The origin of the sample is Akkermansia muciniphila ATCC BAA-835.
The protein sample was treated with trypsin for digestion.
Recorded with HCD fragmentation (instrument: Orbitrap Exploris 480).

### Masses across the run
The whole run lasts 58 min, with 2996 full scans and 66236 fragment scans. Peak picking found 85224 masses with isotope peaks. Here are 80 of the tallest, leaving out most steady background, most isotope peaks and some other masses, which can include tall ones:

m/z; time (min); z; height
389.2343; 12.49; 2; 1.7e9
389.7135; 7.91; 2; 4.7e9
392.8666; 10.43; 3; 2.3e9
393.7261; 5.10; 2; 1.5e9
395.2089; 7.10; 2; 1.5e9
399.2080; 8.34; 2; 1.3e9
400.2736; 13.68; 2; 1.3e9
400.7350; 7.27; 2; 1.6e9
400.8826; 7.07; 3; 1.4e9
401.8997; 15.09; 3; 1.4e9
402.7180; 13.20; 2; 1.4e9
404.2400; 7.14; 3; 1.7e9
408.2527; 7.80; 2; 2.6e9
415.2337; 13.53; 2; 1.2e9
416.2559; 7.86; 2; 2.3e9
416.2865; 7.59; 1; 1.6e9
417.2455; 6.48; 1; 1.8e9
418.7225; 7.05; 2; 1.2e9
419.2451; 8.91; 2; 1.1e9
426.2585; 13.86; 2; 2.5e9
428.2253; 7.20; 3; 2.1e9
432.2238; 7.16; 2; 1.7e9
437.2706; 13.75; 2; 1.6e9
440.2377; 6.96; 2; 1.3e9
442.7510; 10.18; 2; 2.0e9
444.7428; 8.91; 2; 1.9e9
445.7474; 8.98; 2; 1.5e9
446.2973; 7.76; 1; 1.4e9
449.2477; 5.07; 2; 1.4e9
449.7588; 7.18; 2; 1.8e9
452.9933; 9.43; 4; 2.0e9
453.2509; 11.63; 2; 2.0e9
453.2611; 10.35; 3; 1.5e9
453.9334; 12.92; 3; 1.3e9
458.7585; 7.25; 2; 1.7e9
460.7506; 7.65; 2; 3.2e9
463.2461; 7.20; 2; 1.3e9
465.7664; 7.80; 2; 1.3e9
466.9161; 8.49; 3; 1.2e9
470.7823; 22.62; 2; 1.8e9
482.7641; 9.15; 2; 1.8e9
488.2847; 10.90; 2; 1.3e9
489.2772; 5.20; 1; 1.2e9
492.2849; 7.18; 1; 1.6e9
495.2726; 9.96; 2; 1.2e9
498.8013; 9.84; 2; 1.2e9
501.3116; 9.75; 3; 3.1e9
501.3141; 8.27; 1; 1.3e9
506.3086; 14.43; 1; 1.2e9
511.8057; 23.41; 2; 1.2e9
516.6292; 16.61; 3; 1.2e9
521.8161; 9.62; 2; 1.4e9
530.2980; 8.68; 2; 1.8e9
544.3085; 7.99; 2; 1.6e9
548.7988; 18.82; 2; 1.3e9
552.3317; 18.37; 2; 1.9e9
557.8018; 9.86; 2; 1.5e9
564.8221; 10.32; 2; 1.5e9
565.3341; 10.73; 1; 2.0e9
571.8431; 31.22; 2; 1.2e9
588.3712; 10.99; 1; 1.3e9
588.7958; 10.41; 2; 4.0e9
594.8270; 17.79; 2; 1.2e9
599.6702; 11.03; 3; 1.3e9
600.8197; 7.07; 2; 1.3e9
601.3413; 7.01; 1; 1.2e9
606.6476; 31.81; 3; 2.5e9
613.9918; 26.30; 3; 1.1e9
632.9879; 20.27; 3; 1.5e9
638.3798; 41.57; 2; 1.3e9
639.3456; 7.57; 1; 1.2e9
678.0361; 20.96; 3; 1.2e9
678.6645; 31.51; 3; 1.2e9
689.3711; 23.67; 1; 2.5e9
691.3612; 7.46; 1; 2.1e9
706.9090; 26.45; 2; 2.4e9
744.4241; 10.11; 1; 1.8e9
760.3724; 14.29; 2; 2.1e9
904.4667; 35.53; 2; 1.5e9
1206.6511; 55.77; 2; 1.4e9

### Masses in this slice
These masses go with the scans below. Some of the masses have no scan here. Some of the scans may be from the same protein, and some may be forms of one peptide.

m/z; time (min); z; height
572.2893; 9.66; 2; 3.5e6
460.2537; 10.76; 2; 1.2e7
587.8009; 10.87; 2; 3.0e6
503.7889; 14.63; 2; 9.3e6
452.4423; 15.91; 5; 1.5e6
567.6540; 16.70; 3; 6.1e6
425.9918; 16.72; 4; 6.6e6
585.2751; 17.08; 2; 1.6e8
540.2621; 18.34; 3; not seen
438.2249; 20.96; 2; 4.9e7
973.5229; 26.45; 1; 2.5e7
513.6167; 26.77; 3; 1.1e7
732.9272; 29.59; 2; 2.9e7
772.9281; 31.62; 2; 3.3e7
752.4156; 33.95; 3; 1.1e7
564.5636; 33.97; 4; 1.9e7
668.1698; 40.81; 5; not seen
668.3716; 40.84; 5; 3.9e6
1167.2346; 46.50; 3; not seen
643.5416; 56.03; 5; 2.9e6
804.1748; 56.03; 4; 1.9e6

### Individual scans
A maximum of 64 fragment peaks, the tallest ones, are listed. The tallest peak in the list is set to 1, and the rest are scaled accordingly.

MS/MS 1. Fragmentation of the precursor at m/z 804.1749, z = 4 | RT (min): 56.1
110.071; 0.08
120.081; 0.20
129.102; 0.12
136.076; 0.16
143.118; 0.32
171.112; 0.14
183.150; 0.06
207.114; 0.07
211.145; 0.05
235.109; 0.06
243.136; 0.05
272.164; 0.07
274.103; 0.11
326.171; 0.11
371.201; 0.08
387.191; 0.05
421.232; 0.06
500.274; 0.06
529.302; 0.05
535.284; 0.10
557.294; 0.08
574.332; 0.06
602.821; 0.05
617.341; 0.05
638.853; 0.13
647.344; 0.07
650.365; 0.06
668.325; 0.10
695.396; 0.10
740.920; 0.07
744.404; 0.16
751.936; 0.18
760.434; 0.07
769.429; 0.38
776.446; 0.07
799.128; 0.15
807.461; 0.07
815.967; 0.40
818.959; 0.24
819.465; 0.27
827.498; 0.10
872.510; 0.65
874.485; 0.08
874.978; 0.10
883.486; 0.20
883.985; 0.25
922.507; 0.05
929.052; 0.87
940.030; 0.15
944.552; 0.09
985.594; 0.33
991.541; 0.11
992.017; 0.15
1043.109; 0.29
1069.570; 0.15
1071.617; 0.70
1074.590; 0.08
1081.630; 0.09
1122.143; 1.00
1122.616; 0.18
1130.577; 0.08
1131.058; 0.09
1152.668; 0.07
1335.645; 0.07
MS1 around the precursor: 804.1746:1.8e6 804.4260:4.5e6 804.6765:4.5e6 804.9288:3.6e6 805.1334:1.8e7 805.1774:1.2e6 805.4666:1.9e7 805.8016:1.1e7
Peak identities: 371.201: y3 +HSK | 647.344: y5 +YL | 760.434: y6 +L | 944.552: y8 +AL | 1081.630: y9 +H | 1152.668: y10 +A | 740.920: y13++ +SQL | 769.429: y14++ +G | 818.959: y15++ +V | 883.486: y16++ +E | 940.030: y17++ +L | 991.541: y18++ +C | 1130.577: y20++ +DY | 235.109: b2 +FS | 744.404: b7 | 421.232: b8++ +P | 1069.570: b10 +LD | 535.284: b10++ | 1335.645: b12 +YC | 668.325: b12++ | 129.102: y1-H2O | 874.485: y16-H2O++ | 874.978: y16-NH3++ | 207.114: a2 | 326.171: int. PLD | 110.071: Imm-H | 120.081: Imm-F | 136.076: Imm-Y | 819.465: y15++ isotope | 883.985: y16++ isotope
Shortlist:
  FSGNKPLPLDYCLEVGSQLAHALLYLHSK: very high
Source protein: Protein kinase domain-containing protein (CXT95_01390, A0AAX0WPH5)

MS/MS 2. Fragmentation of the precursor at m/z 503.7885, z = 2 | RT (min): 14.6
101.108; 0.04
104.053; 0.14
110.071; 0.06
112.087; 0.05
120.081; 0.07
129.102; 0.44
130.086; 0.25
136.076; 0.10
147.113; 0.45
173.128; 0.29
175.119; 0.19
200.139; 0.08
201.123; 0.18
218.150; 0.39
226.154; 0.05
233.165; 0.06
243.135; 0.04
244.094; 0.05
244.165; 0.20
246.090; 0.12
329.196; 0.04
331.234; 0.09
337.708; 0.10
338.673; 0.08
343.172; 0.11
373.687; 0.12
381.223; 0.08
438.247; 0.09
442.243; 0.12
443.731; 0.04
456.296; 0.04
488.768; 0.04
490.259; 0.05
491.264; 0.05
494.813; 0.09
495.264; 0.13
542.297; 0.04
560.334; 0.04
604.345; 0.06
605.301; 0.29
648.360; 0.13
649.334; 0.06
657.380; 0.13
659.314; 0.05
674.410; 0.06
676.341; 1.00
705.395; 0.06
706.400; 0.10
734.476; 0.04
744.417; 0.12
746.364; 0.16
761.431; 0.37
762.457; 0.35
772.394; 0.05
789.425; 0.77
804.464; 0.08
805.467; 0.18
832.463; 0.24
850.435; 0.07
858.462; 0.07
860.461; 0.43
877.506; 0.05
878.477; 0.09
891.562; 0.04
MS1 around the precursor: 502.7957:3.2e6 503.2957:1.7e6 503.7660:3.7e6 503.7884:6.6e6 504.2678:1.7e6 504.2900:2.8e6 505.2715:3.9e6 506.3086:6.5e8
Peak identities: 147.113: y1 +K | 218.150: y2 +A | 331.234: y3 +L | 343.172: b3 +RAD | 442.243: b4 +V | 605.301: b5 +Y | 676.341: b6 +A | 338.673: b6++ | 789.425: b7 +L | 860.461: b8 +A | 129.102: y1-H2O | 130.086: y1-NH3 | 200.139: y2-H2O | 201.123: y2-NH3 | 832.463: y8-H2O | 659.314: b6-NH3 | 772.394: b7-NH3 | 761.431: a7 | 101.108: Imm-K | 112.087: Imm-R-NH3 | 136.076: Imm-Y
Shortlist:
  RADVYALAK: very high
Source protein: Protein kinase domain-containing protein (CXT95_01390, A0AAX0WPH5)

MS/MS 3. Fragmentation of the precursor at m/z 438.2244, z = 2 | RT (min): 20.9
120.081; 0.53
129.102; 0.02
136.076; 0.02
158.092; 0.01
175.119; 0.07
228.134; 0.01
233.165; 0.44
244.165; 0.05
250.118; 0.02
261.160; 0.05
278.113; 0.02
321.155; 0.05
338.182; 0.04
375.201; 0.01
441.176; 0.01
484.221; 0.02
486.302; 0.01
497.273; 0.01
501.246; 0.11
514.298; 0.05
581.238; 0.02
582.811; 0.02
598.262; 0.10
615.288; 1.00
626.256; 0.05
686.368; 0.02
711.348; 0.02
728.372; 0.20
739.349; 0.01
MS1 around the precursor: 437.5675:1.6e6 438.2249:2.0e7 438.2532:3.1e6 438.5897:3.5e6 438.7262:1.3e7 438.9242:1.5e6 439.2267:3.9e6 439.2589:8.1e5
Peak identities: no assignments
Shortlist: unknown

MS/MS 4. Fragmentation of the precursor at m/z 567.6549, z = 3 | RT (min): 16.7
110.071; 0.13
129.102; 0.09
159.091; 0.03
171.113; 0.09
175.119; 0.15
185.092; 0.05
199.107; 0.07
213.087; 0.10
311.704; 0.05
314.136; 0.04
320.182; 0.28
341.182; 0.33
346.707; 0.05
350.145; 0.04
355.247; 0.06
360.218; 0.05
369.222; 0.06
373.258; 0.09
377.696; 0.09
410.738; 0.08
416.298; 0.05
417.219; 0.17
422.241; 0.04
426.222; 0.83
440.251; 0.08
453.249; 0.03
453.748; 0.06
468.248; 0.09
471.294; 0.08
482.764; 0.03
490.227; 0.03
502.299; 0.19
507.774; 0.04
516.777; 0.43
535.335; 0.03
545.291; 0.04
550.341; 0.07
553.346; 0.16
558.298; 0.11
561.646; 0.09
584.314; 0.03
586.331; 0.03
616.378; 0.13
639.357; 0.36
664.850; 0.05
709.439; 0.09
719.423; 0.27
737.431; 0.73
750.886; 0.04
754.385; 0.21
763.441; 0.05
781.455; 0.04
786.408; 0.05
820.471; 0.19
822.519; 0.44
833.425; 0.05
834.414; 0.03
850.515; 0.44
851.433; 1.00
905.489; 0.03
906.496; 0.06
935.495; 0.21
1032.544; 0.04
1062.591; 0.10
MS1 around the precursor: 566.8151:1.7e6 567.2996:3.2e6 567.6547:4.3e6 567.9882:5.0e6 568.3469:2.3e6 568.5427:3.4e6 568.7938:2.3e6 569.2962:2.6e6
Peak identities: 175.119: y1 +R | 373.258: y3 +VV | 502.299: y4 +E | 639.357: y5 +H | 320.182: y5++ | 754.385: y6 +D | 377.696: y6++ | 851.433: y7 +P | 426.222: y7++ | 482.764: y8++ +I | 355.247: b3 +VVR | 553.346: b5 +PT | 737.431: b7 +PS | 369.222: b7++ | 850.515: b8 +I | 1062.591: b10 +PD | 664.850: b12++ +HE | 833.425: y7-H2O | 834.414: y7-NH3 | 417.219: y7-H2O++ | 535.335: b5-H2O | 719.423: b7-H2O | 360.218: b7-H2O++ | 709.439: a7 | 822.519: a8 | 561.646: precursor-H2O+++ | 171.113: int. PT-CO | 185.092: int. PS | 199.107: int. PT | 213.087: int. PD | 350.145: int. PDH | 110.071: Imm-H
Shortlist:
  VVRPTPSIPDHEVVR: very high
Source protein: Protein kinase domain-containing protein (CXT95_01390, A0AAX0WPH5)

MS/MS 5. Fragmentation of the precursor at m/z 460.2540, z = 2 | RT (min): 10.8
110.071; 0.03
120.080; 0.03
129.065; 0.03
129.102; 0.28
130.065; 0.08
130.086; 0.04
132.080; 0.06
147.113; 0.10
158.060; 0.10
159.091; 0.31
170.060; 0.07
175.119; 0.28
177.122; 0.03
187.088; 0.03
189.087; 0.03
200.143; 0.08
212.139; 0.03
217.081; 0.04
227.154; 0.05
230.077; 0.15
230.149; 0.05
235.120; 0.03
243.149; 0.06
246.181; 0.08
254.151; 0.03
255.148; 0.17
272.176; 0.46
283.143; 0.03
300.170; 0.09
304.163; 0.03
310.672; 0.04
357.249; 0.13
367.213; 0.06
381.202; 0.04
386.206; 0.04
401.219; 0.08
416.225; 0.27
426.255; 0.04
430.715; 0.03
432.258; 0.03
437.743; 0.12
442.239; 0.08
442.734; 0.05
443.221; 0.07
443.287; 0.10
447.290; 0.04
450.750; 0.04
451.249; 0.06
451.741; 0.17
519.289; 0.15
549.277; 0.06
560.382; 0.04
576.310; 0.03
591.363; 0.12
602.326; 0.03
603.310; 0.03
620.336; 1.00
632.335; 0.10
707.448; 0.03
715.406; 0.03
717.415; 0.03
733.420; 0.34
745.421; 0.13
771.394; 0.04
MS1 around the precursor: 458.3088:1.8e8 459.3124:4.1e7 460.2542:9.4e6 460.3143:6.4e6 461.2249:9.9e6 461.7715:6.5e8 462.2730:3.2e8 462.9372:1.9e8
Peak identities: 175.119: y1 +R | 304.163: y2 +E | 432.258: y3 +K | 519.289: y4 +S | 620.336: y5 +T | 310.672: y5++ | 733.420: y6 +L | 367.213: y6++ | 300.170: b2 +WL | 401.219: b3 +T | 602.326: y5-H2O | 603.310: y5-NH3 | 715.406: y6-H2O | 272.176: a2 | 451.249: precursor-H2O++ | 451.741: precursor-NH3++ | 189.087: int. TS | 159.091: Imm-W
Shortlist:
  WLTSKER: very high
Source protein: Protein kinase domain-containing protein (CXT95_01390, A0AAX0WPH5)

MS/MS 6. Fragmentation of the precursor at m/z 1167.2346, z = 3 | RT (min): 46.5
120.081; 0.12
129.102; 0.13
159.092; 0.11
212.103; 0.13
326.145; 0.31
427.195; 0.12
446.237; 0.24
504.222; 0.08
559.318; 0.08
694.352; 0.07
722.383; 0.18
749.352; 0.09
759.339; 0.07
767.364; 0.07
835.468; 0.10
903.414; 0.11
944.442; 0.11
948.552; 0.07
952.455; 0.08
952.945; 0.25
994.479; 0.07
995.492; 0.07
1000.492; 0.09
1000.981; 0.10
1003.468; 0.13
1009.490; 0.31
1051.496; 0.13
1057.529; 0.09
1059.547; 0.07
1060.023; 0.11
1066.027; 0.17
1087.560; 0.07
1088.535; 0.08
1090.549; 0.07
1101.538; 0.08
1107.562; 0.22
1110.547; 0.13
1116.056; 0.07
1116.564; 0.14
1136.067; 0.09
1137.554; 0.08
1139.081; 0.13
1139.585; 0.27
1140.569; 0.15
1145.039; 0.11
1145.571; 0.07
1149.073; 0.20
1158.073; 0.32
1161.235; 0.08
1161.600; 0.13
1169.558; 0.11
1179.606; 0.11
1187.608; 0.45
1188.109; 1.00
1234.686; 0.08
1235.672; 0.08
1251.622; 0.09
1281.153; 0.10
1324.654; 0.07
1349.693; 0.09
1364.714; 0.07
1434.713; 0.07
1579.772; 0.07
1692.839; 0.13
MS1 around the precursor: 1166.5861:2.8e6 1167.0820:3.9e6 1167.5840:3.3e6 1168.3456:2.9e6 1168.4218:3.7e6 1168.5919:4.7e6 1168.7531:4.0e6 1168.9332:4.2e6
Peak identities: 446.237: y4 | 559.318: y5 +L | 722.383: y6 +Y | 835.468: y7 +I | 948.552: y8 +L | 1234.686: y11 +QSA | 1090.549: y20++ | 1139.081: y21++ +P | 1187.608: y22++ +P | 427.195: b4-H2O | 504.222: int. PWGY | 120.081: Imm-F | 159.092: Imm-W | 1139.585: y21++ isotope | 1188.109: y22++ isotope
Shortlist:
  EAFPWGYSWPPPDKTGNFADQSALIYLPSSR selected as M+2: moderate
  EAFPWGYSWPPPDKTGN(deam)FADQSALIYLPSSR selected as M+1: very low
Source protein: Protein kinase domain-containing protein (CXT95_01390, A0AAX0WPH5)

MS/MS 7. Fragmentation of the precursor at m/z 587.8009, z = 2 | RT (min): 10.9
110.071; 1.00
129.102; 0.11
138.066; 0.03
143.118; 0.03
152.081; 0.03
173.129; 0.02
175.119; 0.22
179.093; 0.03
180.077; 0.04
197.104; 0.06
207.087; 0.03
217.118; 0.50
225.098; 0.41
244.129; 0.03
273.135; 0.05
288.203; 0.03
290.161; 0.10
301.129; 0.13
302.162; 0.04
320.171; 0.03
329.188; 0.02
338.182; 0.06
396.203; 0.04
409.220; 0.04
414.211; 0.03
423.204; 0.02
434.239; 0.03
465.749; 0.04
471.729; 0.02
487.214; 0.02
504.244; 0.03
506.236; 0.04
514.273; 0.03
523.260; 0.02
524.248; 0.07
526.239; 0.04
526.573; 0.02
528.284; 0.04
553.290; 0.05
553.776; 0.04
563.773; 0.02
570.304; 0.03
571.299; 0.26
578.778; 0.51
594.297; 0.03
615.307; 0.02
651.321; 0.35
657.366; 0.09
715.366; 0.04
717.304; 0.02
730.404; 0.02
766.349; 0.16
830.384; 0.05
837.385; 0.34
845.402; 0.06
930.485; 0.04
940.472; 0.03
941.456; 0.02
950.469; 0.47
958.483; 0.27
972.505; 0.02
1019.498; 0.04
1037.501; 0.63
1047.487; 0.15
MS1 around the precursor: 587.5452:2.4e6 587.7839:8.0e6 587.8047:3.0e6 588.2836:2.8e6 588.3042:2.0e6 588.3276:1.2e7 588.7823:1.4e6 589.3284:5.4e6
Peak identities: no assignments
Shortlist: no reliable match
Some peaks fit a peptide that may have been co-isolated: HSLADGAYGQR (2+), giving 175.119: y1 | 225.098: b2 | 338.182: b3 | 409.220: b4 | 523.260: y4 | 524.248: b5 | 594.297: y5 | 651.321: y6 | 766.349: y7 | 837.385: y8 | 950.469: y9 | 1037.501: y10

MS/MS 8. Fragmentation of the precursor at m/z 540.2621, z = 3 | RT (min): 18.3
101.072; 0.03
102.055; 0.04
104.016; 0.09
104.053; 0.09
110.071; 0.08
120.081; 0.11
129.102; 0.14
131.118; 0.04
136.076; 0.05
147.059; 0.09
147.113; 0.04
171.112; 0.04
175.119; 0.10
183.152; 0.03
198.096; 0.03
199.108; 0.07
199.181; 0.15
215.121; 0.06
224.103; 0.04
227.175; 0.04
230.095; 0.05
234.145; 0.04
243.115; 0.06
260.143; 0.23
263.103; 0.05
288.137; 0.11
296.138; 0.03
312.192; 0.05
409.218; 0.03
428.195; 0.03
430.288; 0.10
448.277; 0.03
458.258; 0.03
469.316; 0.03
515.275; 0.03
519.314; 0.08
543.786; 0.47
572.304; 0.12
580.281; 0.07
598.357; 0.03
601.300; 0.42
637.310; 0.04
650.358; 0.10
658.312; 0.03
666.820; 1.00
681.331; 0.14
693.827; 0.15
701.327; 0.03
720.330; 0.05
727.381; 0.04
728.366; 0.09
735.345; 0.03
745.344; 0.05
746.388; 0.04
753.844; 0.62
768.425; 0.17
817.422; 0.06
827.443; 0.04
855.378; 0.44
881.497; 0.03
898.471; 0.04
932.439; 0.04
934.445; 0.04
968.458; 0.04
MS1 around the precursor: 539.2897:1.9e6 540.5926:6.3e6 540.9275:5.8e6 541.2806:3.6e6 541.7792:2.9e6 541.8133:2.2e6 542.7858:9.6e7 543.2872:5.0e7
Peak identities: no assignments
Shortlist: unassigned

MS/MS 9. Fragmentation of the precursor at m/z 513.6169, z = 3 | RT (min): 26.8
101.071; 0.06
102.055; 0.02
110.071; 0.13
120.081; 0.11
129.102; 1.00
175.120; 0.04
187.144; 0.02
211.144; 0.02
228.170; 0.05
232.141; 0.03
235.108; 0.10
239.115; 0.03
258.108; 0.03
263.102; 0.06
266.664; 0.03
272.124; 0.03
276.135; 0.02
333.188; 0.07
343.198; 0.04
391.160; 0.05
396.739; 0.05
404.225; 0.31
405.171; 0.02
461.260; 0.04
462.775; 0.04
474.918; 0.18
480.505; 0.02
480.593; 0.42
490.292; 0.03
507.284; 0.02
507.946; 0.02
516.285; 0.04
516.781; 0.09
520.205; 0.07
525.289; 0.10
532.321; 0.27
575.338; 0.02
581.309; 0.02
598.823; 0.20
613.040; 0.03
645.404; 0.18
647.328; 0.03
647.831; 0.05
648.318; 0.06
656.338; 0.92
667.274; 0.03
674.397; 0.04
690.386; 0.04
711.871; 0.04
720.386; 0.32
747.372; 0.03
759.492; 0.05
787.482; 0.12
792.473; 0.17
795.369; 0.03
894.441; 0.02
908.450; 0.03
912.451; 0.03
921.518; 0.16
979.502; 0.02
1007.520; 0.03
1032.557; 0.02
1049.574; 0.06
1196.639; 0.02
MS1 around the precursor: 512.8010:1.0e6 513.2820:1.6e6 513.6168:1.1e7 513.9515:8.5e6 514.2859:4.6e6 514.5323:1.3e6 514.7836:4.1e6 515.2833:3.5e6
Peak identities: 175.120: y1 +R | 232.141: y2 +G | 333.188: y3 +T | 404.225: y4 +A | 532.321: y5 +K | 266.664: y5++ | 645.404: y6 +L | 792.473: y7 +F | 396.739: y7++ | 921.518: y8 +E | 461.260: y8++ | 1049.574: y9 +Q | 525.289: y9++ | 1196.639: y10 +F | 598.823: y10++ | 656.338: y11++ +D | 720.386: y12++ +K | 480.593: y12+++ | 228.170: b2 +VK | 343.198: b3 +D | 747.372: b6 +FQE | 894.441: b7 +F | 1007.520: b8 +L | 1032.557: y9-NH3 | 516.285: y9-H2O++ | 516.781: y9-NH3++ | 647.328: y11-H2O++ | 647.831: y11-NH3++ | 711.871: y12-NH3++ | 211.144: b2-NH3 | 235.108: int. DF-CO | 258.108: int. QE | 263.102: int. DF | 276.135: int. FQ | 391.160: int. DFQ | 520.205: int. DFQE | 101.071: Imm-Q | 102.055: Imm-E | 120.081: Imm-F
Shortlist:
  VKDFQEFLKATGR: very high
Source protein: Protein kinase domain-containing protein (CXT95_01390, A0AAX0WPH5)

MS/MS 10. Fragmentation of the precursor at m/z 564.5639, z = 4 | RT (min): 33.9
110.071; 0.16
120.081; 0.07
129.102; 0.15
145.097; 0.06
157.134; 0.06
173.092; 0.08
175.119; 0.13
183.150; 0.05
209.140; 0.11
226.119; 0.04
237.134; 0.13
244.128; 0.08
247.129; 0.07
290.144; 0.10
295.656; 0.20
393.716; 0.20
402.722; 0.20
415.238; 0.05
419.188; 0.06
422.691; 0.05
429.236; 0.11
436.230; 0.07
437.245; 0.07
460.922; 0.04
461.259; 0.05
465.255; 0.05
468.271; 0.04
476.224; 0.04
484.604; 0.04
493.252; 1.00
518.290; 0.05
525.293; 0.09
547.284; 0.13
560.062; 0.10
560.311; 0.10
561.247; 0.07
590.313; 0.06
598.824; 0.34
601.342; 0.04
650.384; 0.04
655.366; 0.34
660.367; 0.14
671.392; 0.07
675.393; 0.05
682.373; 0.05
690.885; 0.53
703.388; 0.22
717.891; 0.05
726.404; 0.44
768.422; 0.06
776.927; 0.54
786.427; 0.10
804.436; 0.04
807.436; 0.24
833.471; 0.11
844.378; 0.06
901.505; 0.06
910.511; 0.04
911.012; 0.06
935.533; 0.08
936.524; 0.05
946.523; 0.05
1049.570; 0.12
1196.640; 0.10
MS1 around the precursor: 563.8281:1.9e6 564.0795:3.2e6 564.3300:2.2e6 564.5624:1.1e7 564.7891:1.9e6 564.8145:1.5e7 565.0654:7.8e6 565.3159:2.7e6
Peak identities: 175.119: y1 +R | 290.144: y2 +D | 419.188: y3 +E | 547.284: y4 +K | 660.367: y5 +L | 807.436: y6 +F | 935.533: y7 +K | 468.271: y7++ | 1049.570: y8 +N | 525.293: y8++ | 1196.640: y9 +F | 598.824: y9++ | 655.366: y10++ +L | 437.245: y10+++ | 690.885: y11++ +A | 460.922: y11+++ | 726.404: y12++ +A | 484.604: y12+++ | 776.927: y13++ +T | 518.290: y13+++ | 833.471: y14++ +L | 910.511: y16++ +GP | 237.134: b2 +HV | 436.230: b4 +AQ | 493.252: b5 +G | 247.129: b5++ | 295.656: b6++ +P | 703.388: b7 +L | 804.436: b8 +T | 402.722: b8++ | 682.373: y11-NH3++ | 717.891: y12-NH3++ | 901.505: y16-H2O++ | 476.224: b5-NH3 | 786.427: b8-H2O | 393.716: b8-H2O++ | 429.236: b9-H2O++ | 209.140: a2 | 465.255: a5 | 675.393: a7 | 560.062: precursor-H2O++++ | 560.311: precursor-NH3++++ | 145.097: int. TA-CO | 173.092: int. TA | 226.119: int. TAA-H2O | 244.128: int. TAA | 110.071: Imm-H | 120.081: Imm-F | 461.259: y11+++ isotope | 911.012: y16++ isotope
Shortlist:
  HVAQGPLTAALFNKFLKEDR: very high
Source protein: Protein kinase domain-containing protein (CXT95_01390, A0AAX0WPH5)

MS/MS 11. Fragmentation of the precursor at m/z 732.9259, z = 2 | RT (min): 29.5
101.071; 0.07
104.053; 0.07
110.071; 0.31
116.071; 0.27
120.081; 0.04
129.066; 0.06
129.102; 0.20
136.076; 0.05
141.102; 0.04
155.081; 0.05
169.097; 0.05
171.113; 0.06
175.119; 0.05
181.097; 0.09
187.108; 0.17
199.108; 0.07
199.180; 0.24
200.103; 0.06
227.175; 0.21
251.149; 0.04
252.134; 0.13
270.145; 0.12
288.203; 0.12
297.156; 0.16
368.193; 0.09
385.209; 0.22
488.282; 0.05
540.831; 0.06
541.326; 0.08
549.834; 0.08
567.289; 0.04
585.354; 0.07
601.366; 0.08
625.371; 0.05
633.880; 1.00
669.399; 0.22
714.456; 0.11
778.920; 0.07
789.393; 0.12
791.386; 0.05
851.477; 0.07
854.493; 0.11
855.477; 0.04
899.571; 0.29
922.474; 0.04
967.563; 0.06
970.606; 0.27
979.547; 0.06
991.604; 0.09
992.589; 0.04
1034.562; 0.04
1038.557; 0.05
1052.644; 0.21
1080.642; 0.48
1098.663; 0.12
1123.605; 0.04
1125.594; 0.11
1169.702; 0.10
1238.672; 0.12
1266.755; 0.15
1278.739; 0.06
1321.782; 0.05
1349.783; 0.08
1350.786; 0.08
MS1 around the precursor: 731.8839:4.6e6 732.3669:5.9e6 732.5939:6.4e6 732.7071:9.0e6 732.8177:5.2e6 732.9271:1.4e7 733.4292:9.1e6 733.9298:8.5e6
Peak identities: 116.071: y1 +P | 187.108: y2 +A | 385.209: y4 +PT | 1038.557: y10 | 1125.594: y11 +S | 1238.672: y12 +L | 227.175: b2 +LI | 967.563: b9 | 1080.642: b10 +I | 540.831: b10++ | 1278.739: b12 +PT | 1349.783: b13 +A | 169.097: y2-H2O | 270.145: y3-H2O | 199.180: a2 | 1052.644: a10 | 1321.782: a13 | 1350.786: b13 isotope
Shortlist:
  LILSSERPAIPTAP: very high
Source protein: Protein kinase domain-containing protein (CXT95_01390, A0AAX0WPH5)

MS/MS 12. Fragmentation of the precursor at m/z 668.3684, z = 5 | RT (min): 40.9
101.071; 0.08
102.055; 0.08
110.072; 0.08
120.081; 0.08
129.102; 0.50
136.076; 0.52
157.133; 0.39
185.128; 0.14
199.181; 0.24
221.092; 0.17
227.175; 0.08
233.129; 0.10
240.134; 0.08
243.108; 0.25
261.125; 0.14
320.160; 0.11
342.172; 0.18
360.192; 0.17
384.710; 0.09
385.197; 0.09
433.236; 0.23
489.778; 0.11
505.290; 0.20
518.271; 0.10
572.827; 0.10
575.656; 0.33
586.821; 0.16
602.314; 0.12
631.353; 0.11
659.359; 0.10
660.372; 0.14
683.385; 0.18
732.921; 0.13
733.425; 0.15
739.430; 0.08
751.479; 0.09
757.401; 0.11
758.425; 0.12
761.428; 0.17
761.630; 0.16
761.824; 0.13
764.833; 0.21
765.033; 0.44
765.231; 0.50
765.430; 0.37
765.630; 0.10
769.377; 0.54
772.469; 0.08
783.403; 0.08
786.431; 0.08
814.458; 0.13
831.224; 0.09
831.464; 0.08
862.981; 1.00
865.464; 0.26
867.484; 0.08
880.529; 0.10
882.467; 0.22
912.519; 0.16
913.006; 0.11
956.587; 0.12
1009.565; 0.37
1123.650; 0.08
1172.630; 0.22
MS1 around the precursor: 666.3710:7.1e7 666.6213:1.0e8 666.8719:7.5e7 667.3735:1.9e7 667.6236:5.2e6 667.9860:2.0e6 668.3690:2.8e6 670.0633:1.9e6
Peak identities: 769.377: y7 | 385.197: y7++ | 882.467: y8 +L | 1123.650: y10 +IK | 683.385: y12++ +IE | 732.921: y13++ +V | 814.458: y14++ +Y | 862.981: y15++ +P | 575.656: y15+++ | 912.519: y16++ +V | 227.175: b2 +LI | 751.479: b7 | 880.529: b8 +E | 1009.565: b9 +E | 505.290: b9++ | 1172.630: b10 +Y | 586.821: b10++ | 757.401: b13++ +VNQ | 199.181: a2 | 233.129: int. PY-CO | 243.108: int. NQ | 261.125: int. PY | 360.192: int. VPY | 101.071: Imm-Q | 102.055: Imm-E | 110.072: Imm-H | 136.076: Imm-Y | 733.425: y13++ isotope
Shortlist:
  LIGRTPIEEYVNQVPYVIEIKLPGHATMR selected as M+1: high
Source protein: Protein kinase domain-containing protein (CXT95_01390, A0AAX0WPH5)

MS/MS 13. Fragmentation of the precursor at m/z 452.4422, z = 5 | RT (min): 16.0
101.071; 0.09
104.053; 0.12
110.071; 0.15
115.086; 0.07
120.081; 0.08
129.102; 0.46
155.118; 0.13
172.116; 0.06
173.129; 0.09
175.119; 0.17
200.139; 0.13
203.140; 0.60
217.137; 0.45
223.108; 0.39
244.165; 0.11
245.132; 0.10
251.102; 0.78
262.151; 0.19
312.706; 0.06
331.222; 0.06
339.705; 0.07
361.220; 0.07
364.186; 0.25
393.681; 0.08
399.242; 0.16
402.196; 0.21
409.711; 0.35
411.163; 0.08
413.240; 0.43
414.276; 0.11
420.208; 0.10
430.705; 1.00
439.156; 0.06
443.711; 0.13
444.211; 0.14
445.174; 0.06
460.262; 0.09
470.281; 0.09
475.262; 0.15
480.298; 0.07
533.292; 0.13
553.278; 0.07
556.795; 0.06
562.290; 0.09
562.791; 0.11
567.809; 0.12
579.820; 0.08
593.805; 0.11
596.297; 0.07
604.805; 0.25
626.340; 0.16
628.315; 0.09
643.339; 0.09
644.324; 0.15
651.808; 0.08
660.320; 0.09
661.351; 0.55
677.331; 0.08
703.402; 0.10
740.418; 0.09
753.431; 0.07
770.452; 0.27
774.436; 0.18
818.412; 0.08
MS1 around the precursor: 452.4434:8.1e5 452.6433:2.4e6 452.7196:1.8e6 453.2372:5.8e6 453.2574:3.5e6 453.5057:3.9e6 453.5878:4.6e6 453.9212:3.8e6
Peak identities: 175.119: y1 +R | 262.151: y2 +S | 361.220: y3 +V | 475.262: y4 +N | 770.452: y7 +PVV | 604.805: y11++ | 200.139: b2 +KA | 339.705: b7++ | 413.240: b8++ +F | 562.290: b16+++ | 753.431: y7-NH3 | 596.297: y11-NH3++ | 660.320: y12-NH3++ | 439.156: int. GEDH | 626.340: int. PARPGF | 101.071: Imm-Q | 110.071: Imm-H | 120.081: Imm-F
Shortlist:
  KAPARPGFPQGEDHPVVNVSR: very high
Source protein: Protein kinase domain-containing protein (CXT95_01390, A0AAX0WPH5)

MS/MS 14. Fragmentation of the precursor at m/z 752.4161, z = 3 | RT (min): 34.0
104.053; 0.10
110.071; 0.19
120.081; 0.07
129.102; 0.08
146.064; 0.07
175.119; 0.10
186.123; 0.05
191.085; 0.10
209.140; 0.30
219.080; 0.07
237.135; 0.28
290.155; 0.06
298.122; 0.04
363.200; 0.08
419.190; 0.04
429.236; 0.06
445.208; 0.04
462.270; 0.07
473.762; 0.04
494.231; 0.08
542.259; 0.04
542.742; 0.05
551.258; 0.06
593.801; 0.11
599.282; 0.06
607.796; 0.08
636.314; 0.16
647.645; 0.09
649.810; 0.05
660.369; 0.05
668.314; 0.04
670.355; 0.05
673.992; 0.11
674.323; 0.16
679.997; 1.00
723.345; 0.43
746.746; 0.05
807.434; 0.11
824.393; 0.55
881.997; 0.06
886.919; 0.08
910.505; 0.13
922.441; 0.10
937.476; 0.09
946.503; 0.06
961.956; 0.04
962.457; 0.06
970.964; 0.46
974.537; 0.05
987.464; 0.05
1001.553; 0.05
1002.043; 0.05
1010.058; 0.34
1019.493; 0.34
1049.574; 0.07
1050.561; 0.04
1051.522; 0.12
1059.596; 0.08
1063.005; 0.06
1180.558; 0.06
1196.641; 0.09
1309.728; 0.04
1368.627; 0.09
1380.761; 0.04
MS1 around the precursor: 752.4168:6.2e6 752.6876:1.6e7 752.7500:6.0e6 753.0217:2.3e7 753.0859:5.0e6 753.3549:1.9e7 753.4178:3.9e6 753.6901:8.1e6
Same neutral mass as scan 10, in a different charge state and at about the same time. Shared peaks include scan 10's b2, y1, y3, y5, y6, y8, y9 and y16++.
Peak identities: 175.119: y1 +R | 419.190: y3 +ED | 660.369: y5 +LK | 807.434: y6 +F | 1049.574: y8 +NK | 1196.641: y9 +F | 1309.728: y10 +L | 1380.761: y11 +A | 881.997: y15++ | 910.505: y16++ +G | 974.537: y17++ +Q | 1010.058: y18++ +A | 237.135: b2 +HV | 946.503: b10 | 473.762: b10++ | 1059.596: b11 +L | 1001.553: y18-NH3++ | 429.236: b9-H2O++ | 209.140: a2 | 746.746: precursor-NH3+++ | 110.071: Imm-H | 120.081: Imm-F
Shortlist:
  HVAQGPLTAALFNKFLKEDR: very high
Source protein: Protein kinase domain-containing protein (CXT95_01390, A0AAX0WPH5)

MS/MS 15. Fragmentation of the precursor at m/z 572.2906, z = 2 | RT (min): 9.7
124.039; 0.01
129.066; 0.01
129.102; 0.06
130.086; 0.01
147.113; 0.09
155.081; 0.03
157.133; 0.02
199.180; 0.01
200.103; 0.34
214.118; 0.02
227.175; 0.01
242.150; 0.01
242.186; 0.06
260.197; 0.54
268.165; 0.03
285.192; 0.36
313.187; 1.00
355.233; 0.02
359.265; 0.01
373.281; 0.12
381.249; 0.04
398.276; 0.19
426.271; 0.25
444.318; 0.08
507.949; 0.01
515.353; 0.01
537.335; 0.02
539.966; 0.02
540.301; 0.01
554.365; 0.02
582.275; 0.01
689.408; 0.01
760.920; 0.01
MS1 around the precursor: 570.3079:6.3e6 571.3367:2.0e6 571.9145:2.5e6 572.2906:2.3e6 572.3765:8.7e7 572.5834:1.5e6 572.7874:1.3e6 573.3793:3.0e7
Peak identities: no assignments
Shortlist:
  EQQQEVINR: very low
  EQQQEVLNR: very low
Source protein: Formate acetyltransferase (Amuc_1543, B2ULH7), if the peptide is right

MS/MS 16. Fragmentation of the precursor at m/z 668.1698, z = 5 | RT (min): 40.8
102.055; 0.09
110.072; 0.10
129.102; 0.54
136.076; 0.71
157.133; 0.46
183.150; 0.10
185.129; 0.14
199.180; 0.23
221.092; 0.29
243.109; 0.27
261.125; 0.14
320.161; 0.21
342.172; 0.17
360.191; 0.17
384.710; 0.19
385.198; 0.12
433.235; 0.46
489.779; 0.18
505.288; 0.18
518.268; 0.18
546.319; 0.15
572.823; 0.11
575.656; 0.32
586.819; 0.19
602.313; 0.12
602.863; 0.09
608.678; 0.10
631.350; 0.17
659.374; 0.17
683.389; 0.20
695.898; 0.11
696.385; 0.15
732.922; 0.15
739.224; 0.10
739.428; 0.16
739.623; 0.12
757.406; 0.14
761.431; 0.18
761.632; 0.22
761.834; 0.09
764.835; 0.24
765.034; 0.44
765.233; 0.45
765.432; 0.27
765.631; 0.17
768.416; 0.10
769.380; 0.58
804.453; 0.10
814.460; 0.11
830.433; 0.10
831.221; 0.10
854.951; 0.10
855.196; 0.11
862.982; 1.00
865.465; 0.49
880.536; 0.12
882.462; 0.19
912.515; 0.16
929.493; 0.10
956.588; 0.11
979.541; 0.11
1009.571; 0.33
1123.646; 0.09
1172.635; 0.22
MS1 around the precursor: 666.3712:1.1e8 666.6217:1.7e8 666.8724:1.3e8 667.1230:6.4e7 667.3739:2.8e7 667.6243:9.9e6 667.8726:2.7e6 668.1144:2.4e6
Peak identities: 769.380: y7 | 385.198: y7++ | 882.462: y8 +L | 1123.646: y10 +IK | 683.389: y12++ +IE | 732.922: y13++ +V | 814.460: y14++ +Y | 862.982: y15++ +P | 575.656: y15+++ | 912.515: y16++ +V | 608.678: y16+++ | 880.536: b8 | 1009.571: b9 +E | 505.288: b9++ | 1172.635: b10 +Y | 586.819: b10++ | 757.406: b13++ +VNQ | 199.180: a2 | 360.191: int. VPY | 102.055: Imm-E | 110.072: Imm-H | 136.076: Imm-Y
Shortlist:
  LIGRTPIEEYVNQVPYVIEIKLPGHATMR: high
Source protein: Protein kinase domain-containing protein (CXT95_01390, A0AAX0WPH5)

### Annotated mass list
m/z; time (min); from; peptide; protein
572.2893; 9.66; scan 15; EQQQEVINR (only a guess); Formate acetyltransferase (B2ULH7), if the peptide is right
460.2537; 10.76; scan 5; WLTSKER; Protein kinase domain-containing protein (A0AAX0WPH5)
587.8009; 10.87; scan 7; unknown; -
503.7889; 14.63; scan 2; RADVYALAK; Protein kinase domain-containing protein (A0AAX0WPH5)
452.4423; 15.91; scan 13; KAPARPGFPQGEDHPVVNVSR; Protein kinase domain-containing protein (A0AAX0WPH5)
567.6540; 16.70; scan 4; VVRPTPSIPDHEVVR; Protein kinase domain-containing protein (A0AAX0WPH5)
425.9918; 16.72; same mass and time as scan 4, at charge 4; VVRPTPSIPDHEVVR; Protein kinase domain-containing protein (A0AAX0WPH5)
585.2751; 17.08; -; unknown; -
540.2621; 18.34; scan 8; unknown; -
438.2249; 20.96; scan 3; unknown; -
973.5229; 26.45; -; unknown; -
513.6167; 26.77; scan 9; VKDFQEFLKATGR; Protein kinase domain-containing protein (A0AAX0WPH5)
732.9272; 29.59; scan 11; LILSSERPAIPTAP; Protein kinase domain-containing protein (A0AAX0WPH5)
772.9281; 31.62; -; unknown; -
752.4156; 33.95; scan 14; HVAQGPLTAALFNKFLKEDR; Protein kinase domain-containing protein (A0AAX0WPH5)
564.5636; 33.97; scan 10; HVAQGPLTAALFNKFLKEDR; Protein kinase domain-containing protein (A0AAX0WPH5)
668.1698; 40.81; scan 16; LIGRTPIEEYVNQVPYVIEIKLPGHATMR; Protein kinase domain-containing protein (A0AAX0WPH5)
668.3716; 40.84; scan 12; LIGRTPIEEYVNQVPYVIEIKLPGHATMR selected as M+1; Protein kinase domain-containing protein (A0AAX0WPH5)
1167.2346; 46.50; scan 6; EAFPWGYSWPPPDKTGNFADQSALIYLPSSR selected as M+2 (uncertain); Protein kinase domain-containing protein (A0AAX0WPH5)
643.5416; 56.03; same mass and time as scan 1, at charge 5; FSGNKPLPLDYCLEVGSQLAHALLYLHSK; Protein kinase domain-containing protein (A0AAX0WPH5)
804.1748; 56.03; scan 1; FSGNKPLPLDYCLEVGSQLAHALLYLHSK; Protein kinase domain-containing protein (A0AAX0WPH5)

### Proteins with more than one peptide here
- Scans 1, 2, 4, 5, 6, 9, 10, 11, 12, 13, 14 and 16: 10 peptides of Protein kinase domain-containing protein (CXT95_01390, A0AAX0WPH5). These scans cover residues 21-35, 140-168, 219-227, 458-477, 576-604, 655-688, 697-703, 748-778 and 866-879 of its 879 residues.